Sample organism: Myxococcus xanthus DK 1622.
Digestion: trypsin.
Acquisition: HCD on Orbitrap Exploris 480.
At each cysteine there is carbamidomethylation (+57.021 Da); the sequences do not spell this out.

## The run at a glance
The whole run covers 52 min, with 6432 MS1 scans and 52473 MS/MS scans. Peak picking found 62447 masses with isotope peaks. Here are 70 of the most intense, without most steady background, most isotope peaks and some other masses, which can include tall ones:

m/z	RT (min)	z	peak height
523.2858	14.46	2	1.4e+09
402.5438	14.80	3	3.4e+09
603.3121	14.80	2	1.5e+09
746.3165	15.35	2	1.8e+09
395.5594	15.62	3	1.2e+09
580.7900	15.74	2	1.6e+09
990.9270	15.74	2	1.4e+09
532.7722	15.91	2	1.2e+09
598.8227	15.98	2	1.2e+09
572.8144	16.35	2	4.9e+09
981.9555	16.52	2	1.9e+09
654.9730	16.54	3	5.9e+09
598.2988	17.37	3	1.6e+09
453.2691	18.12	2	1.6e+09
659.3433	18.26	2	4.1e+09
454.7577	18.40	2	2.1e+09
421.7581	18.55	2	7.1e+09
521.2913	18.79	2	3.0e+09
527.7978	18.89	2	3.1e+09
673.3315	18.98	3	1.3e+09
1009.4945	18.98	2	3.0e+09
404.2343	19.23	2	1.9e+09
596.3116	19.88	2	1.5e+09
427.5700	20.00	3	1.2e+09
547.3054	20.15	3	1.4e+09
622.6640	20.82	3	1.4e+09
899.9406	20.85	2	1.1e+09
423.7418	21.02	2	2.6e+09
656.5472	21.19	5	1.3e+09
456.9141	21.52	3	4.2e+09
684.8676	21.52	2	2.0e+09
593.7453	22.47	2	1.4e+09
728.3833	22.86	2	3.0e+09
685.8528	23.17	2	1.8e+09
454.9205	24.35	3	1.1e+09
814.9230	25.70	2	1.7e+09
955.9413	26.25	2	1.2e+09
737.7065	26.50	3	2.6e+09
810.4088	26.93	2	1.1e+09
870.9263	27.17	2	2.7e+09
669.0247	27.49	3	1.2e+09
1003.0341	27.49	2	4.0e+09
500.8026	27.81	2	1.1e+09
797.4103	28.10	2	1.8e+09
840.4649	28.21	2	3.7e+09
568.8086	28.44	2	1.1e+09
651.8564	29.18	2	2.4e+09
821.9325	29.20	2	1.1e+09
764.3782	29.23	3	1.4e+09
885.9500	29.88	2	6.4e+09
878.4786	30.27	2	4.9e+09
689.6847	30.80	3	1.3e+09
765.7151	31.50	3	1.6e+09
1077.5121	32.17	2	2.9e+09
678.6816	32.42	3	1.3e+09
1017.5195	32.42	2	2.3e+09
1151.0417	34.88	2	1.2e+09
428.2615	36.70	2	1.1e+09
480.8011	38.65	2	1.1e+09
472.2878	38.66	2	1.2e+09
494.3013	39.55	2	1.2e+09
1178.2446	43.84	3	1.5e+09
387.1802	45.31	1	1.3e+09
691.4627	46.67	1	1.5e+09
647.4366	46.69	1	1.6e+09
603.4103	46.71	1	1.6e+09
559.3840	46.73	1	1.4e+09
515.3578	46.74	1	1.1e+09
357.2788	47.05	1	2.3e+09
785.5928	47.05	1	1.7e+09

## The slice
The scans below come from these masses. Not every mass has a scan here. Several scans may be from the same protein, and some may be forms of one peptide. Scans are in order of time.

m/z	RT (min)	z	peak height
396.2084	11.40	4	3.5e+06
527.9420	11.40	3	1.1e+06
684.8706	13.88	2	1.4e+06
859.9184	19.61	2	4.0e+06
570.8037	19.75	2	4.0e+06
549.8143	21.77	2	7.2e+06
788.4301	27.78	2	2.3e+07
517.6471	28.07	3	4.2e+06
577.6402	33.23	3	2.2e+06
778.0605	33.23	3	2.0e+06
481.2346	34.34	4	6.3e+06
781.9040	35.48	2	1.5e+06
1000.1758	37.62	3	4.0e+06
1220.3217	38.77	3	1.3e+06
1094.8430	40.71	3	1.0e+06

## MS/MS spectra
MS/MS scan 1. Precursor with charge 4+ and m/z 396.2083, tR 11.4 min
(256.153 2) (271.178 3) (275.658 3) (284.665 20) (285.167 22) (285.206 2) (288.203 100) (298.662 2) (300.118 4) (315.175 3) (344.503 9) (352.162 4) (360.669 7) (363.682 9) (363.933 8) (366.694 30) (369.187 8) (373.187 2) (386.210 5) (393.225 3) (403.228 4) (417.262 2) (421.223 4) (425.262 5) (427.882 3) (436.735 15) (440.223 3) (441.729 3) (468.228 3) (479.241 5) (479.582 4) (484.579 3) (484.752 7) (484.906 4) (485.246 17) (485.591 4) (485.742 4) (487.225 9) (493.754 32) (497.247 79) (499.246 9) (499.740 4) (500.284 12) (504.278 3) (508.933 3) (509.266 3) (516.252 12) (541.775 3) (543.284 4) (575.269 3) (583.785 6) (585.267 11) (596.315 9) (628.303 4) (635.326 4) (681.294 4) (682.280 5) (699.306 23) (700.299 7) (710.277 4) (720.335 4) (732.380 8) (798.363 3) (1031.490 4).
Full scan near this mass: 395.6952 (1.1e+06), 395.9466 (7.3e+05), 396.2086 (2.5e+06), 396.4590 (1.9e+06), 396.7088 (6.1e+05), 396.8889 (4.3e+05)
Explained peaks: 288.203 [y2+ +IR]; 403.228 [y3+ +D]; 500.284 [y4+ +P]; 386.210 [y6++ +RD]; 436.735 [y7++ +T]; 493.754 [y8++ +N]; 543.284 [y9++ +V]; 508.933 [y13+++]; 285.167 [b3+ +GAR]; 497.247 [b5+ +PD]; 596.315 [b6+ +V]; 298.662 [b6++]; 541.775 [b10++]; 271.178 [y2-NH3+]; 484.752 [y8-H2O++]; 479.241 [b5-H2O+]; 369.187 [int. RPD]; 440.223 [int. ARPD]; 487.225 [int. NTRD]; 509.266 [y13+++ M+1]
Candidate peptides: {"GARPDVNTRDPDIR": "very strong, 99%"}

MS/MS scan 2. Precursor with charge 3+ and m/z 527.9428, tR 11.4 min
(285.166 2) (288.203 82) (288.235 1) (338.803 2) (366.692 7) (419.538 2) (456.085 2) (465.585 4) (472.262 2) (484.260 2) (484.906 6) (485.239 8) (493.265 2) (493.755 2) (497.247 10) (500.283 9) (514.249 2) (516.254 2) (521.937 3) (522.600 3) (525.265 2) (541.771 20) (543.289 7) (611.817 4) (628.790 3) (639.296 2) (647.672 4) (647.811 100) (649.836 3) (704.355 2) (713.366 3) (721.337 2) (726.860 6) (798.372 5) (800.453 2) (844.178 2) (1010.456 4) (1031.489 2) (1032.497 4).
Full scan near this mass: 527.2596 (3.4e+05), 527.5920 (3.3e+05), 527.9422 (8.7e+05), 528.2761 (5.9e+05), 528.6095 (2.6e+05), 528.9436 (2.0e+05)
Same neutral mass as scan 1, at another charge and at about the same time. Shared peaks include scan 1's b3+, b5+, b10++, y2+, y4+, y8++ and y9++.
Explained peaks: 288.203 [y2+ +IR]; 500.283 [y4+ +PD]; 493.755 [y8++]; 543.289 [y9++ +V]; 285.166 [b3+ +GAR]; 497.247 [b5+ +PD]; 484.260 [b9++]; 541.771 [b10++ +D]; 647.811 [b12++ +PD]; 704.355 [b13++ +I]; 485.239 [y8-NH3++]; 639.296 [b12-NH3++]; 521.937 [parent-H2O+++]
Candidate peptides: {"GARPDVNTRDPDIR": "very strong, 99%"}

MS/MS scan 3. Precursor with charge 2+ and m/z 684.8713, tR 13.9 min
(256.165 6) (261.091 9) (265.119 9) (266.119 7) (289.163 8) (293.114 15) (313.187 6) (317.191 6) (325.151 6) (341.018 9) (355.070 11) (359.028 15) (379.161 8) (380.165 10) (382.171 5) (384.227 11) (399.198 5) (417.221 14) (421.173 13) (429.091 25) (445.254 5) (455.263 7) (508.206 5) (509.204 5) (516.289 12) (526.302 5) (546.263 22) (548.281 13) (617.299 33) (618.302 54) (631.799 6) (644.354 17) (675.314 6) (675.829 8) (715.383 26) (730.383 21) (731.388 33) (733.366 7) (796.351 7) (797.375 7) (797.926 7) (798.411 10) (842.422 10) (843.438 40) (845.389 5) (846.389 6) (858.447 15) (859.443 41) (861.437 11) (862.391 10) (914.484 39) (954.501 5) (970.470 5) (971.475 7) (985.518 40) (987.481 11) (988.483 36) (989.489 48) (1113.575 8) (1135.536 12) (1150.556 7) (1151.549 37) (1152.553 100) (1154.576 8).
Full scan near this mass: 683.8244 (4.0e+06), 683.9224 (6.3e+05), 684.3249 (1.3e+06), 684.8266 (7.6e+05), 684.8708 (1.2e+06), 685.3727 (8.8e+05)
Explained peaks: 317.191 [y3+ +AAR]; 445.254 [y4+ +Q]; 516.289 [y5+ +A]; 644.354 [y6+ +Q]; 715.383 [y7+ +A]; 843.438 [y8+ +Q]; 914.484 [y9+ +A]; 985.518 [y10+ +A]; 1113.575 [y11+ +Q]; 256.165 [b3+ +AAL]; 384.227 [b4+ +Q]; 455.263 [b5+ +A]; 526.302 [b6+ +A]; 313.187 [int. ALQ]; 399.198 [int. QAAQ]
Candidate peptides: {"AALQAAQAQAQAAR": "very strong, 99%"}

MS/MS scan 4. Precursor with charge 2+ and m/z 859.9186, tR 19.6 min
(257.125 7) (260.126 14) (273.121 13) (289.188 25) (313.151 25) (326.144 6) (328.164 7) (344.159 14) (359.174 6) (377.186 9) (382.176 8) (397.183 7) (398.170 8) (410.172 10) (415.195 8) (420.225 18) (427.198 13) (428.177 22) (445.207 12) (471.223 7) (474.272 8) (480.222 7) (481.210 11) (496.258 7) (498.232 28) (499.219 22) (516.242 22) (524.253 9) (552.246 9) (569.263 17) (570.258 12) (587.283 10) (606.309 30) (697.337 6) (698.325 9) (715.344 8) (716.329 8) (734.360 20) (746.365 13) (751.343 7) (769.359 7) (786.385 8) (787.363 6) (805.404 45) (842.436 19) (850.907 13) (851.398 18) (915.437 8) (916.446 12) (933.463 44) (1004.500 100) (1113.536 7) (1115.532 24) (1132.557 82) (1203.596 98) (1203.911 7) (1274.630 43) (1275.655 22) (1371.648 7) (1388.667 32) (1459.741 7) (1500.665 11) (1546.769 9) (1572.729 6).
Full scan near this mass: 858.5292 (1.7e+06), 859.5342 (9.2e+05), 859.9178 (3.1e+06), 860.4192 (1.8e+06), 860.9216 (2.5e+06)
Explained peaks: 289.188 [y3+ +AAK]; 420.225 [y4+ +M]; 606.309 [y5+ +W]; 734.360 [y6+ +Q]; 805.404 [y7+ +A]; 933.463 [y8+ +Q]; 1004.500 [y9+ +A]; 1132.557 [y10+ +Q]; 1203.596 [y11+ +A]; 1274.630 [y12+ +A]; 1388.667 [y13+ +N]; 1546.769 [y15+ +SA]; 260.126 [b3+ +TAS]; 445.207 [b5+ +AN]; 516.242 [b6+ +A]; 587.283 [b7+ +A]; 715.344 [b8+ +Q]; 786.385 [b9+ +A]; 1113.536 [b12+ +QAQ]; 1572.729 [b16+]; 916.446 [y8-NH3+]; 1115.532 [y10-NH3+]; 1371.648 [y13-NH3+]; 313.151 [b4-H2O+]; 427.198 [b5-H2O+]; 428.177 [b5-NH3+]; 498.232 [b6-H2O+]; 499.219 [b6-NH3+]; 569.263 [b7-H2O+]; 570.258 [b7-NH3+]; 697.337 [b8-H2O+]; 769.359 [b9-NH3+]; 850.907 [parent-H2O++]; 851.398 [parent-NH3++]; 257.125 [int. ANA]; 273.121 [int. SAN]; 328.164 [int. QAQ]; 344.159 [int. ASAN]
Candidate peptides: {"TASANAAQAQAQWMAAK": "very strong, 99%"}

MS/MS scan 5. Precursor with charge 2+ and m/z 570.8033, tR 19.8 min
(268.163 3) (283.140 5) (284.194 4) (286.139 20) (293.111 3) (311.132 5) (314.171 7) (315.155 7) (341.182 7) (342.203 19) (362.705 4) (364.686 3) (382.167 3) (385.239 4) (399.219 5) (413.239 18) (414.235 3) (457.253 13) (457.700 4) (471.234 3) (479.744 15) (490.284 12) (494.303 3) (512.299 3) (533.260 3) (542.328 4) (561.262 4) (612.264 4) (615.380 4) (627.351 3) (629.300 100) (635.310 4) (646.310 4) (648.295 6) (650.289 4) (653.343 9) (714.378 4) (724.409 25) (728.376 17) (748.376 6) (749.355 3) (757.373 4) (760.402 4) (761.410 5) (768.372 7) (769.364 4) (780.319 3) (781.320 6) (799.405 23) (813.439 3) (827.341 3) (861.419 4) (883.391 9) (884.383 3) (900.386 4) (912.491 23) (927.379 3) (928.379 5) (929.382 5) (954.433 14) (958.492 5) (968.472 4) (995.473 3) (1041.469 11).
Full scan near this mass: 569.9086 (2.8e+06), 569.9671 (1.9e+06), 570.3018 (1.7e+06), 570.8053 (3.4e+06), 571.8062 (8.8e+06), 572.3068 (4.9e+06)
Explained peaks: 629.300 [y6+]; 315.155 [y6++]; 728.376 [y7+ +V]; 364.686 [y7++]; 799.405 [y8+ +A]; 912.491 [y9+ +L]; 342.203 [b3+ +VEL]; 413.239 [b4+ +A]; 512.299 [b5+ +V]; 612.264 [y6-NH3+]; 494.303 [b5-H2O+]; 268.163 [int. AVP]; 283.140 [int. PNA]; 284.194 [int. LAV]; 314.171 [int. ELA]
Candidate peptides: {"VELAVPNADGR": "moderate, 65%", "something else": "very weak, 35%"}

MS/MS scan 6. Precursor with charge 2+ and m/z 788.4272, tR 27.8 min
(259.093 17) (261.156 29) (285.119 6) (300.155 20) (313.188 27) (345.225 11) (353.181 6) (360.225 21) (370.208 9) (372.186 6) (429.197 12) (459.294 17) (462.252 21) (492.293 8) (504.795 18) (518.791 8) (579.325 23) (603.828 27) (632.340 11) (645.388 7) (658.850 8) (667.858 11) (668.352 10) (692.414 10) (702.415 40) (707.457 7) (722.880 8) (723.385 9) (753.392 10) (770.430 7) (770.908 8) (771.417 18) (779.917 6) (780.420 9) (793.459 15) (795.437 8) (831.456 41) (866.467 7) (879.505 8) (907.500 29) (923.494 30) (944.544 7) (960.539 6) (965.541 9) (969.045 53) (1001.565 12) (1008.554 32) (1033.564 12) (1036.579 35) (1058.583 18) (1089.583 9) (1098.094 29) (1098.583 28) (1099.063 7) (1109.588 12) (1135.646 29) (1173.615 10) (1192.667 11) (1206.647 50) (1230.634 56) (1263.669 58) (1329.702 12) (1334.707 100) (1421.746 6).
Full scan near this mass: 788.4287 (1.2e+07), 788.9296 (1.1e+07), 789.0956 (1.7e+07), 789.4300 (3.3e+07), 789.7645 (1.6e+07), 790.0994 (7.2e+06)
Explained peaks: 345.225 [y3+ +GLR]; 492.293 [y4+ +F]; 579.325 [y5+ +S]; 692.414 [y6+ +L]; 793.459 [y7+ +T]; 907.500 [y8+ +N]; 1008.554 [y9+ +T]; 1109.588 [y10+ +T]; 1206.647 [y11+ +P]; 603.828 [y11++]; 1263.669 [y12+ +G]; 632.340 [y12++]; 1334.707 [y13+ +A]; 667.858 [y13++]; 313.188 [b3+ +LQA]; 370.208 [b4+ +G]; 658.850 [y13-H2O++]; 722.880 [y14-H2O++]; 353.181 [b4-NH3+]; 779.917 [parent-NH3++]; 723.385 [y14-H2O++ M+1]; 780.420 [parent-NH3++ M+1]
Candidate peptides: {"LQAGPTTNTLSFGLR": "very strong, 99%"}
Probable co-eluting peptide: AVEEPLRQIVGNGGLEGSVVVNK, 3+, precursor 788.77. Ions: 261.156 [y2+]; 300.155 [b3+]; 360.225 [y3+]; 429.197 [b4+]; 459.294 [y4+]; 702.415 [y7+]; 795.437 [b7+]; 831.456 [y8+]; 923.494 [b8+]; 944.544 [y9+]; 1001.565 [y10+]; 1036.579 [b9+]; 1058.583 [y11+]; 1135.646 [b10+]; 1192.667 [b11+]

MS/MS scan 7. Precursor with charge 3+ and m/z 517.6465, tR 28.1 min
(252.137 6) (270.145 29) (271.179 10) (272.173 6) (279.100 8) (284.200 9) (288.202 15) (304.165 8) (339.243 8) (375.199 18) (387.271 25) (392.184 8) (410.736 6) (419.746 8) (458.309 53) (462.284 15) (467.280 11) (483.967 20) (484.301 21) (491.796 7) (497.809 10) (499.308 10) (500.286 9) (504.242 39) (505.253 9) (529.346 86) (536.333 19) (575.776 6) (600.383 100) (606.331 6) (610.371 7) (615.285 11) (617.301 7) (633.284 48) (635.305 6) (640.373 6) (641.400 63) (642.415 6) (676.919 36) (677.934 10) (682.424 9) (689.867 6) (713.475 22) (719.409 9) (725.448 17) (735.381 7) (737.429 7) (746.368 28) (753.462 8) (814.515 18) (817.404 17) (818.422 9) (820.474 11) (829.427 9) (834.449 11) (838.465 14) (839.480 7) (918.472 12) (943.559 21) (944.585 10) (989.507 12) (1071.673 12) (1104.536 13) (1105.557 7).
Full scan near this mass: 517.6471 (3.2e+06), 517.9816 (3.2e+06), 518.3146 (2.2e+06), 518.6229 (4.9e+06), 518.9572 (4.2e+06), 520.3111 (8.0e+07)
Explained peaks: 288.202 [y2+ +LR]; 387.271 [y3+ +V]; 458.309 [y4+ +A]; 529.346 [y5+ +A]; 600.383 [y6+ +A]; 713.475 [y7+ +L]; 814.515 [y8+ +T]; 943.559 [y9+ +E]; 1071.673 [y10+ +K]; 536.333 [y10++]; 641.400 [y12++ +PL]; 676.919 [y13++ +A]; 725.448 [y14++ +P]; 483.967 [y14+++]; 270.145 [b3+ +TPA]; 737.429 [b7+]; 838.465 [b8+ +T]; 271.179 [y2-NH3+]; 252.137 [b3-H2O+]; 719.409 [b7-H2O+]; 410.736 [b8-H2O++]; 467.280 [b9-H2O++]; 484.301 [y14+++ M+1]
Candidate peptides: {"TPAPLKETLAAAVLR": "very strong, 99%"}

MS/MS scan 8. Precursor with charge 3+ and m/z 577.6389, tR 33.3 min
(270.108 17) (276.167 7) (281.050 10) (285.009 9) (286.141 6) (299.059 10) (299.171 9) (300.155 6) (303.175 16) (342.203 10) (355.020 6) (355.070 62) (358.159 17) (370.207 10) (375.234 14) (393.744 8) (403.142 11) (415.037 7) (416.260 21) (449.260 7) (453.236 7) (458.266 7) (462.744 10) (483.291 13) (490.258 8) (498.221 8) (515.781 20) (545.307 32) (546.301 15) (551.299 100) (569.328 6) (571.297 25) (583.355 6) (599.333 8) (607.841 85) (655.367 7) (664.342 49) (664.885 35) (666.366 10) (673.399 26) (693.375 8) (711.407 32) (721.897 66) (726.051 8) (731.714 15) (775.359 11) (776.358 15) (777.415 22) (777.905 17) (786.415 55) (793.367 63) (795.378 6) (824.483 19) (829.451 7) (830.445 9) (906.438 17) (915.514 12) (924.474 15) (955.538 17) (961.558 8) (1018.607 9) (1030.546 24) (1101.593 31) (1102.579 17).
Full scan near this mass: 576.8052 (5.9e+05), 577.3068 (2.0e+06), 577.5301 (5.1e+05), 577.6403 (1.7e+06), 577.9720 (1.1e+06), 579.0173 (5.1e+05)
Explained peaks: 303.175 [y3+ +GAR]; 416.260 [y4+ +L]; 545.307 [y5+ +E]; 673.399 [y6+ +K]; 393.744 [y7++ +L]; 915.514 [y8+ +E]; 458.266 [y8++]; 1030.546 [y9+ +D]; 515.781 [y9++]; 1101.593 [y10+ +A]; 551.299 [y10++]; 607.841 [y11++ +L]; 721.897 [y13++ +DL]; 786.415 [y14++ +E]; 403.142 [b4+]; 449.260 [y8-H2O++]; 599.333 [y11-NH3++]; 655.367 [y12-H2O++]; 777.415 [y14-H2O++]; 777.905 [y14-NH3++]; 270.108 [b3-H2O+]; 498.221 [b5-H2O+]; 571.297 [parent-H2O+++]; 300.155 [int. LAD]; 342.203 [int. DLL]; 358.159 [int. EDL]
Candidate peptides: {"GTEDLLADELKELGAR as its M+1 isotope": "very strong, 99%"}

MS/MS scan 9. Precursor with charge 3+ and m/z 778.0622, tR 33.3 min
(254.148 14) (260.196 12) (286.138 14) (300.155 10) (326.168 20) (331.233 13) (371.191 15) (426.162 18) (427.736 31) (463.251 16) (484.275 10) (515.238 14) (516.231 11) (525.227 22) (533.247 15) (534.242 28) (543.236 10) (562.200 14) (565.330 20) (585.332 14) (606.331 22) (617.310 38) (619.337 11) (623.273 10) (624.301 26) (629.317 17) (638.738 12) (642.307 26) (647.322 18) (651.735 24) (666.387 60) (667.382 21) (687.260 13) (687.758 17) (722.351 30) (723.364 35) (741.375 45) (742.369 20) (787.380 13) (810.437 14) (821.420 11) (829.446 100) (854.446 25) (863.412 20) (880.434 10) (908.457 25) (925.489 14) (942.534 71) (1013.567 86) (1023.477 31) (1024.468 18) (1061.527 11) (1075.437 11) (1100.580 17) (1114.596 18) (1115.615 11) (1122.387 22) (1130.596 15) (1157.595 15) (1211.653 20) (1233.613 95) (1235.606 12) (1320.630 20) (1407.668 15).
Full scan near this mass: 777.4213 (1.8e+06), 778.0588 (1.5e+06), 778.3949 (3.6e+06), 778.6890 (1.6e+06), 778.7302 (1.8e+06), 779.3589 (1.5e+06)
Explained peaks: 371.191 [y4+]; 623.273 [y6+ +DH]; 722.351 [y7+ +V]; 821.420 [y8+ +V]; 908.457 [y9+ +S]; 1023.477 [y10+ +D]; 1233.613 [y12+ +PL]; 617.310 [y12++]; 1320.630 [y13+ +S]; 1407.668 [y14+ +S]; 543.236 [b5+]; 642.307 [b6+ +V]; 741.375 [b7+ +V]; 854.446 [b8+ +L]; 925.489 [b9+ +A]; 426.162 [b4-H2O+]; 525.227 [b5-H2O+]; 624.301 [b6-H2O+]; 723.364 [b7-H2O+]; 286.138 [int. GEV]; 326.168 [int. PLD]
Candidate peptides: {"EQGEVVVLASSPLDSVVDHPTPG": "very strong, 99%"}

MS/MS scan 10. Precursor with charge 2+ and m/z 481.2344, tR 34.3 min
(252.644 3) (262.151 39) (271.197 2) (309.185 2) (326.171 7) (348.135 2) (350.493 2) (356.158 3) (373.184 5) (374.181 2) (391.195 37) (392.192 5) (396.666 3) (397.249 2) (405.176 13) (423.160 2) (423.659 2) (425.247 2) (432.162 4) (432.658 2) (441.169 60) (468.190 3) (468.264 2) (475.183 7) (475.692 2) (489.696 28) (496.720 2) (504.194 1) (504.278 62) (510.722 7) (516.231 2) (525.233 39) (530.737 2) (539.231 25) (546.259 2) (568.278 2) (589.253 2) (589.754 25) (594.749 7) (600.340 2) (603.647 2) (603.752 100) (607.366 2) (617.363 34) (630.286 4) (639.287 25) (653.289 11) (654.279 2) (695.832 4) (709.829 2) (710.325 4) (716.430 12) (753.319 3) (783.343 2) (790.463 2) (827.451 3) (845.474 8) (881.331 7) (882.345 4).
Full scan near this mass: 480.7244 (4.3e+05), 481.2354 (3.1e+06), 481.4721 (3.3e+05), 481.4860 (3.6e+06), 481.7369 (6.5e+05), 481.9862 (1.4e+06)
Explained peaks: none made
Candidate peptides: unidentified

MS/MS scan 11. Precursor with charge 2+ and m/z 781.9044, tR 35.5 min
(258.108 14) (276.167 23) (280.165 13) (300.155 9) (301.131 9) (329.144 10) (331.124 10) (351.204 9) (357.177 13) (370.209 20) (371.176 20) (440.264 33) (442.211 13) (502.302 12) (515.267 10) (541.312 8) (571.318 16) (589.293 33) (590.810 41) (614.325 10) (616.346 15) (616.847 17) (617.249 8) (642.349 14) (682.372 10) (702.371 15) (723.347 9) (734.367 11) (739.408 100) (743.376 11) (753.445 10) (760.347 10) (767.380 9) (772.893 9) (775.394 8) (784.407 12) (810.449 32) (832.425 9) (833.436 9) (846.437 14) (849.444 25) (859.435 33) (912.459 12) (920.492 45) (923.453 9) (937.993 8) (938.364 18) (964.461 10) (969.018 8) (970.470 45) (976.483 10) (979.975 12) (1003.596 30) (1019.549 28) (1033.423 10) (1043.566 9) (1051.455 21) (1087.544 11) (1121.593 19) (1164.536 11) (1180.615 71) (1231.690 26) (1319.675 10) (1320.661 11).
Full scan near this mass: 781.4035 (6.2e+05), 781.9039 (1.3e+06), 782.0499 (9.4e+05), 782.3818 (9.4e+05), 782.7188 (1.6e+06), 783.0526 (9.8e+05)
Explained peaks: 276.167 [y2+ +TR]; 589.293 [y5+ +PTD]; 702.371 [y6+ +L]; 849.444 [y7+ +F]; 1019.549 [y9+ +VA]; 1319.675 [y12+ +GGW]; 300.155 [b3+ +LEG]; 357.177 [b4+ +G]; 832.425 [y7-NH3+]; 772.893 [parent-NH3++]
Candidate peptides: {"LEGGWVAFLPTDTR as its M+1 isotope": "very strong, 99%"}

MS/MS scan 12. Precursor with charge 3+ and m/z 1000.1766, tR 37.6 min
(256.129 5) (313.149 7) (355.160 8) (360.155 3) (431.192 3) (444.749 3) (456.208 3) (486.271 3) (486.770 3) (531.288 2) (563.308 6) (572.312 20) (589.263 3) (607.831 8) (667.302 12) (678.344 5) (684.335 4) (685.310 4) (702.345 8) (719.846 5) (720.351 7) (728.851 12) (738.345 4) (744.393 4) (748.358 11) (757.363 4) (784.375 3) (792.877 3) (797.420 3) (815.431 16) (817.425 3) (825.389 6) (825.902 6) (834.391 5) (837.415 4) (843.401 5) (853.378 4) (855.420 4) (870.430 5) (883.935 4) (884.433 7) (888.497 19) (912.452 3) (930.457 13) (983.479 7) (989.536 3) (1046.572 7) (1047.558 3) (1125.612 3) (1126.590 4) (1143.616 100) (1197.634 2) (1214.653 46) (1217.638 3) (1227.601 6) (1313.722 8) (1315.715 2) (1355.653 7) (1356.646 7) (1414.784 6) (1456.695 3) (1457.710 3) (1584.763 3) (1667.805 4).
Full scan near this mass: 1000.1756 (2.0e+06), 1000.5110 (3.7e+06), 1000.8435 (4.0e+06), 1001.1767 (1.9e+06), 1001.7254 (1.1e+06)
Explained peaks: 531.288 [y4+]; 888.497 [y7+ +PLF]; 444.749 [y7++]; 989.536 [y8+ +T]; 1046.572 [y9+ +G]; 1143.616 [y10+ +P]; 572.312 [y10++]; 1214.653 [y11+ +A]; 607.831 [y11++]; 1313.722 [y12+ +V]; 431.192 [b4+]; 589.263 [b6+ +GT]; 702.345 [b7+ +L]; 815.431 [b8+ +I]; 930.457 [b9+ +D]; 1227.601 [b12+ +APE]; 1355.653 [b13+ +Q]; 1456.695 [b14+ +T]; 1584.763 [b16+ +GA]; 486.271 [y8-H2O++]; 1125.612 [y10-H2O+]; 1126.590 [y10-NH3+]; 563.308 [y10-H2O++]; 1197.634 [y11-NH3+]; 684.335 [b7-H2O+]; 797.420 [b8-H2O+]; 912.452 [b9-H2O+]; 983.479 [b10-H2O+]; 1667.805 [b17-H2O+]; 256.129 [int. PGT]; 355.160 [int. PEQ]; 360.155 [int. PFD]; 456.208 [int. PEQT]; 486.770 [y8-H2O++ M+1]; 1356.646 [b13+ M+1]; 1457.710 [b14+ M+1]
Candidate peptides: {"APFDGTLIDAPEQTGATVAPGTPLFNLER": "weak, 50%", "APFDGTIIDAPEQTGATVAPGTPLFNLER": "weak, 50%"}

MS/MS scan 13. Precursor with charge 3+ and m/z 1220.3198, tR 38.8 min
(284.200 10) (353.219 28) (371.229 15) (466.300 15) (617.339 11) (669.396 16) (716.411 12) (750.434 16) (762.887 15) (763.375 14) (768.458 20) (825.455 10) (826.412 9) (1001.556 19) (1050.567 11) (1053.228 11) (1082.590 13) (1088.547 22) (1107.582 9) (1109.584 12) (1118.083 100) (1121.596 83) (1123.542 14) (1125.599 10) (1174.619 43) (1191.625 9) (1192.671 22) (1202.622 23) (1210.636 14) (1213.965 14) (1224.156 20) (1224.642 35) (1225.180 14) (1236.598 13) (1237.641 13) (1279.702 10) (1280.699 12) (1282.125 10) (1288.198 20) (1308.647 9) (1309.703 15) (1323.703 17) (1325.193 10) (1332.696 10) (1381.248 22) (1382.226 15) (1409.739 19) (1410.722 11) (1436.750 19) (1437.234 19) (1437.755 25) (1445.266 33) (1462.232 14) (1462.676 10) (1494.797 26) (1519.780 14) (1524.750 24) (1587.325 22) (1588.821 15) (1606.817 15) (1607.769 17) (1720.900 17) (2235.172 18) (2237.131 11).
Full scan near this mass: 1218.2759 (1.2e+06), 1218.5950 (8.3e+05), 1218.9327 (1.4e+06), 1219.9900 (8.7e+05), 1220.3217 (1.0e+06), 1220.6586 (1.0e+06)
Explained peaks: 617.339 [y6+]; 716.411 [y7+ +V]; 1001.556 [y9+ +WV]; 1409.739 [y13+]; 1524.750 [y14+ +N[Deamidated]]; 762.887 [y14++]; 2235.172 [y22+]; 1118.083 [y22++]; 1174.619 [y23++ +L]; 1224.156 [y24++ +V]; 1288.198 [y25++ +Q]; 1323.703 [y26++ +A]; 1445.266 [y28++ +QD]; 1494.797 [y29++ +V]; 1587.325 [y31++ +GQ]; 284.200 [b3+ +AVL]; 371.229 [b4+ +S]; 669.396 [b7+ +LGQ]; 768.458 [b8+ +V]; 1082.590 [b11+ +QDA]; 1210.636 [b12+ +Q]; 1309.703 [b13+ +V]; 1109.584 [y22-NH3++]; 1436.750 [y28-NH3++]; 353.219 [b4-H2O+]; 466.300 [b5-H2O+]; 1213.965 [parent-NH3+++]
Candidate peptides: {"AVLSLGQVQDAQVLPGTALSALN[Deamidated]GDHVWVVASGQVR as its M+2 isotope": "strong, 90%"}

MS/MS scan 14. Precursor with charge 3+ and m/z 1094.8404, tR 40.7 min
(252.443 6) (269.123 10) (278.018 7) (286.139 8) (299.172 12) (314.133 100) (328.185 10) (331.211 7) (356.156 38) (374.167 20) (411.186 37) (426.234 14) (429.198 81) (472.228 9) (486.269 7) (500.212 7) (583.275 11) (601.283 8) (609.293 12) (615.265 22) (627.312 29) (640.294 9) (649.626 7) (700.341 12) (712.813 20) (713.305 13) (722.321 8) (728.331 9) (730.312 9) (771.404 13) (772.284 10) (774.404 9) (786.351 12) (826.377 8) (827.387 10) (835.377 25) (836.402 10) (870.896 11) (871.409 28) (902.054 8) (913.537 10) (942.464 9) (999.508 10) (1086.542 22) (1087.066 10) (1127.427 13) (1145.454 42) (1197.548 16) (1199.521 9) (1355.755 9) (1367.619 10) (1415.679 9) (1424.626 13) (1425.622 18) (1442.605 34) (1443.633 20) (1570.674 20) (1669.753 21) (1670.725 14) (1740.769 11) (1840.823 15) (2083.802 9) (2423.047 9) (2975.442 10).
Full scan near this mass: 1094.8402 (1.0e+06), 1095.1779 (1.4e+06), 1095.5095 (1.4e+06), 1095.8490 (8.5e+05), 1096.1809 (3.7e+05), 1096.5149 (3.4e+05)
Explained peaks: 429.198 [y4+]; 615.265 [y5+ +W]; 730.312 [y6+ +D]; 942.464 [y8+ +VI]; 374.167 [b4+]; 627.312 [b7+ +PGV]; 1145.454 [b11+]; 1442.605 [b14+ +PTV]; 1570.674 [b15+ +Q]; 1669.753 [b16+ +V]; 1740.769 [b17+ +A]; 314.133 [y3-H2O+]; 411.186 [y4-H2O+]; 269.123 [b3-H2O+]; 356.156 [b4-H2O+]; 609.293 [b7-H2O+]; 1127.427 [b11-H2O+]; 1424.626 [b14-H2O+]; 1425.622 [b14-NH3+]; 286.139 [int. TSP]; 299.172 [int. QVA]; 328.185 [int. VID]; 426.234 [int. QPTV]; 500.212 [int. WPDT]
Candidate peptides: {"NATSPGVCDDQPTVQVAVEDGSLVIDWPDTP": "strong, 90%"}

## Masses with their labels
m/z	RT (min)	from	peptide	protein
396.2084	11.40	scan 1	GARPDVNTRDPDIR	THUMP domain/methyltransferase domain protein (Q1DCA8)
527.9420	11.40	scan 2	GARPDVNTRDPDIR	THUMP domain/methyltransferase domain protein (Q1DCA8)
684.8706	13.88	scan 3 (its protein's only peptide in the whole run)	AALQAAQAQAQAAR	Heavy metal efflux transporter, RND family, MFP subunit (Q1DDM8) (rests on one peptide)
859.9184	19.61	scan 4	TASANAAQAQAQWMAAK	Efflux transporter, RND family, MFP subunit (Q1DEI9)
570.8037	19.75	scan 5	VELAVPNADGR (uncertain)	Efflux transporter, RND family, MFP subunit (Q1DEI9), if the peptide is right
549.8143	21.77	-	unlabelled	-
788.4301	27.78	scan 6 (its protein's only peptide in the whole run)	LQAGPTTNTLSFGLR	Outer membrane protein beta-barrel domain-containing protein (Q1CYN3) (rests on one peptide)
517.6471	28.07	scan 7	TPAPLKETLAAAVLR	THUMP domain/methyltransferase domain protein (Q1DCA8)
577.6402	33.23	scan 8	GTEDLLADELKELGAR as its M+1 isotope	THUMP domain/methyltransferase domain protein (Q1DCA8)
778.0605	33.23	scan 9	EQGEVVVLASSPLDSVVDHPTPG	Efflux transporter, RND family, MFP subunit (Q1DEI9)
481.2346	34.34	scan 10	unlabelled	-
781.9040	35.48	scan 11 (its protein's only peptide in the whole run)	LEGGWVAFLPTDTR as its M+1 isotope	Heavy metal efflux transporter, RND family, MFP subunit (Q1DDM8) (rests on one peptide)
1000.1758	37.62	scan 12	APFDGTLIDAPEQTGATVAPGTPLFNLER (I or L uncertain)	Efflux transporter, RND family, MFP subunit (Q1DEI9)
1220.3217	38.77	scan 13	AVLSLGQVQDAQVLPGTALSALN[Deamidated]GDHVWVVASGQVR as its M+2 isotope	Efflux transporter, RND family, MFP subunit (Q1DEI9)
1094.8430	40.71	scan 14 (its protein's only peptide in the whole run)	NATSPGVCDDQPTVQVAVEDGSLVIDWPDTP	Iron-sulfur cluster-binding protein, Rieske family (Q1D8P8) (rests on one peptide)

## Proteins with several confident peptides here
- Scans 1, 2, 7 and 8: 3 peptides of THUMP domain/methyltransferase domain protein (MXAN_1458, Q1DCA8). These scans cover residues 29-44, 143-156 and 187-201 of its 433 residues.
- Scans 3 and 11: 2 peptides of Heavy metal efflux transporter, RND family, MFP subunit (MXAN_0984, Q1DDM8). These scans cover residues 129-142 and 331-344 of its 399 residues.
- Scans 4, 9, 12 and 13: 4 peptides of Efflux transporter, RND family, MFP subunit (MXAN_0666, Q1DEI9). These scans cover residues 155-171, 188-216, 291-326 and 337-359 of its 369 residues. Scan 5 may belong here too.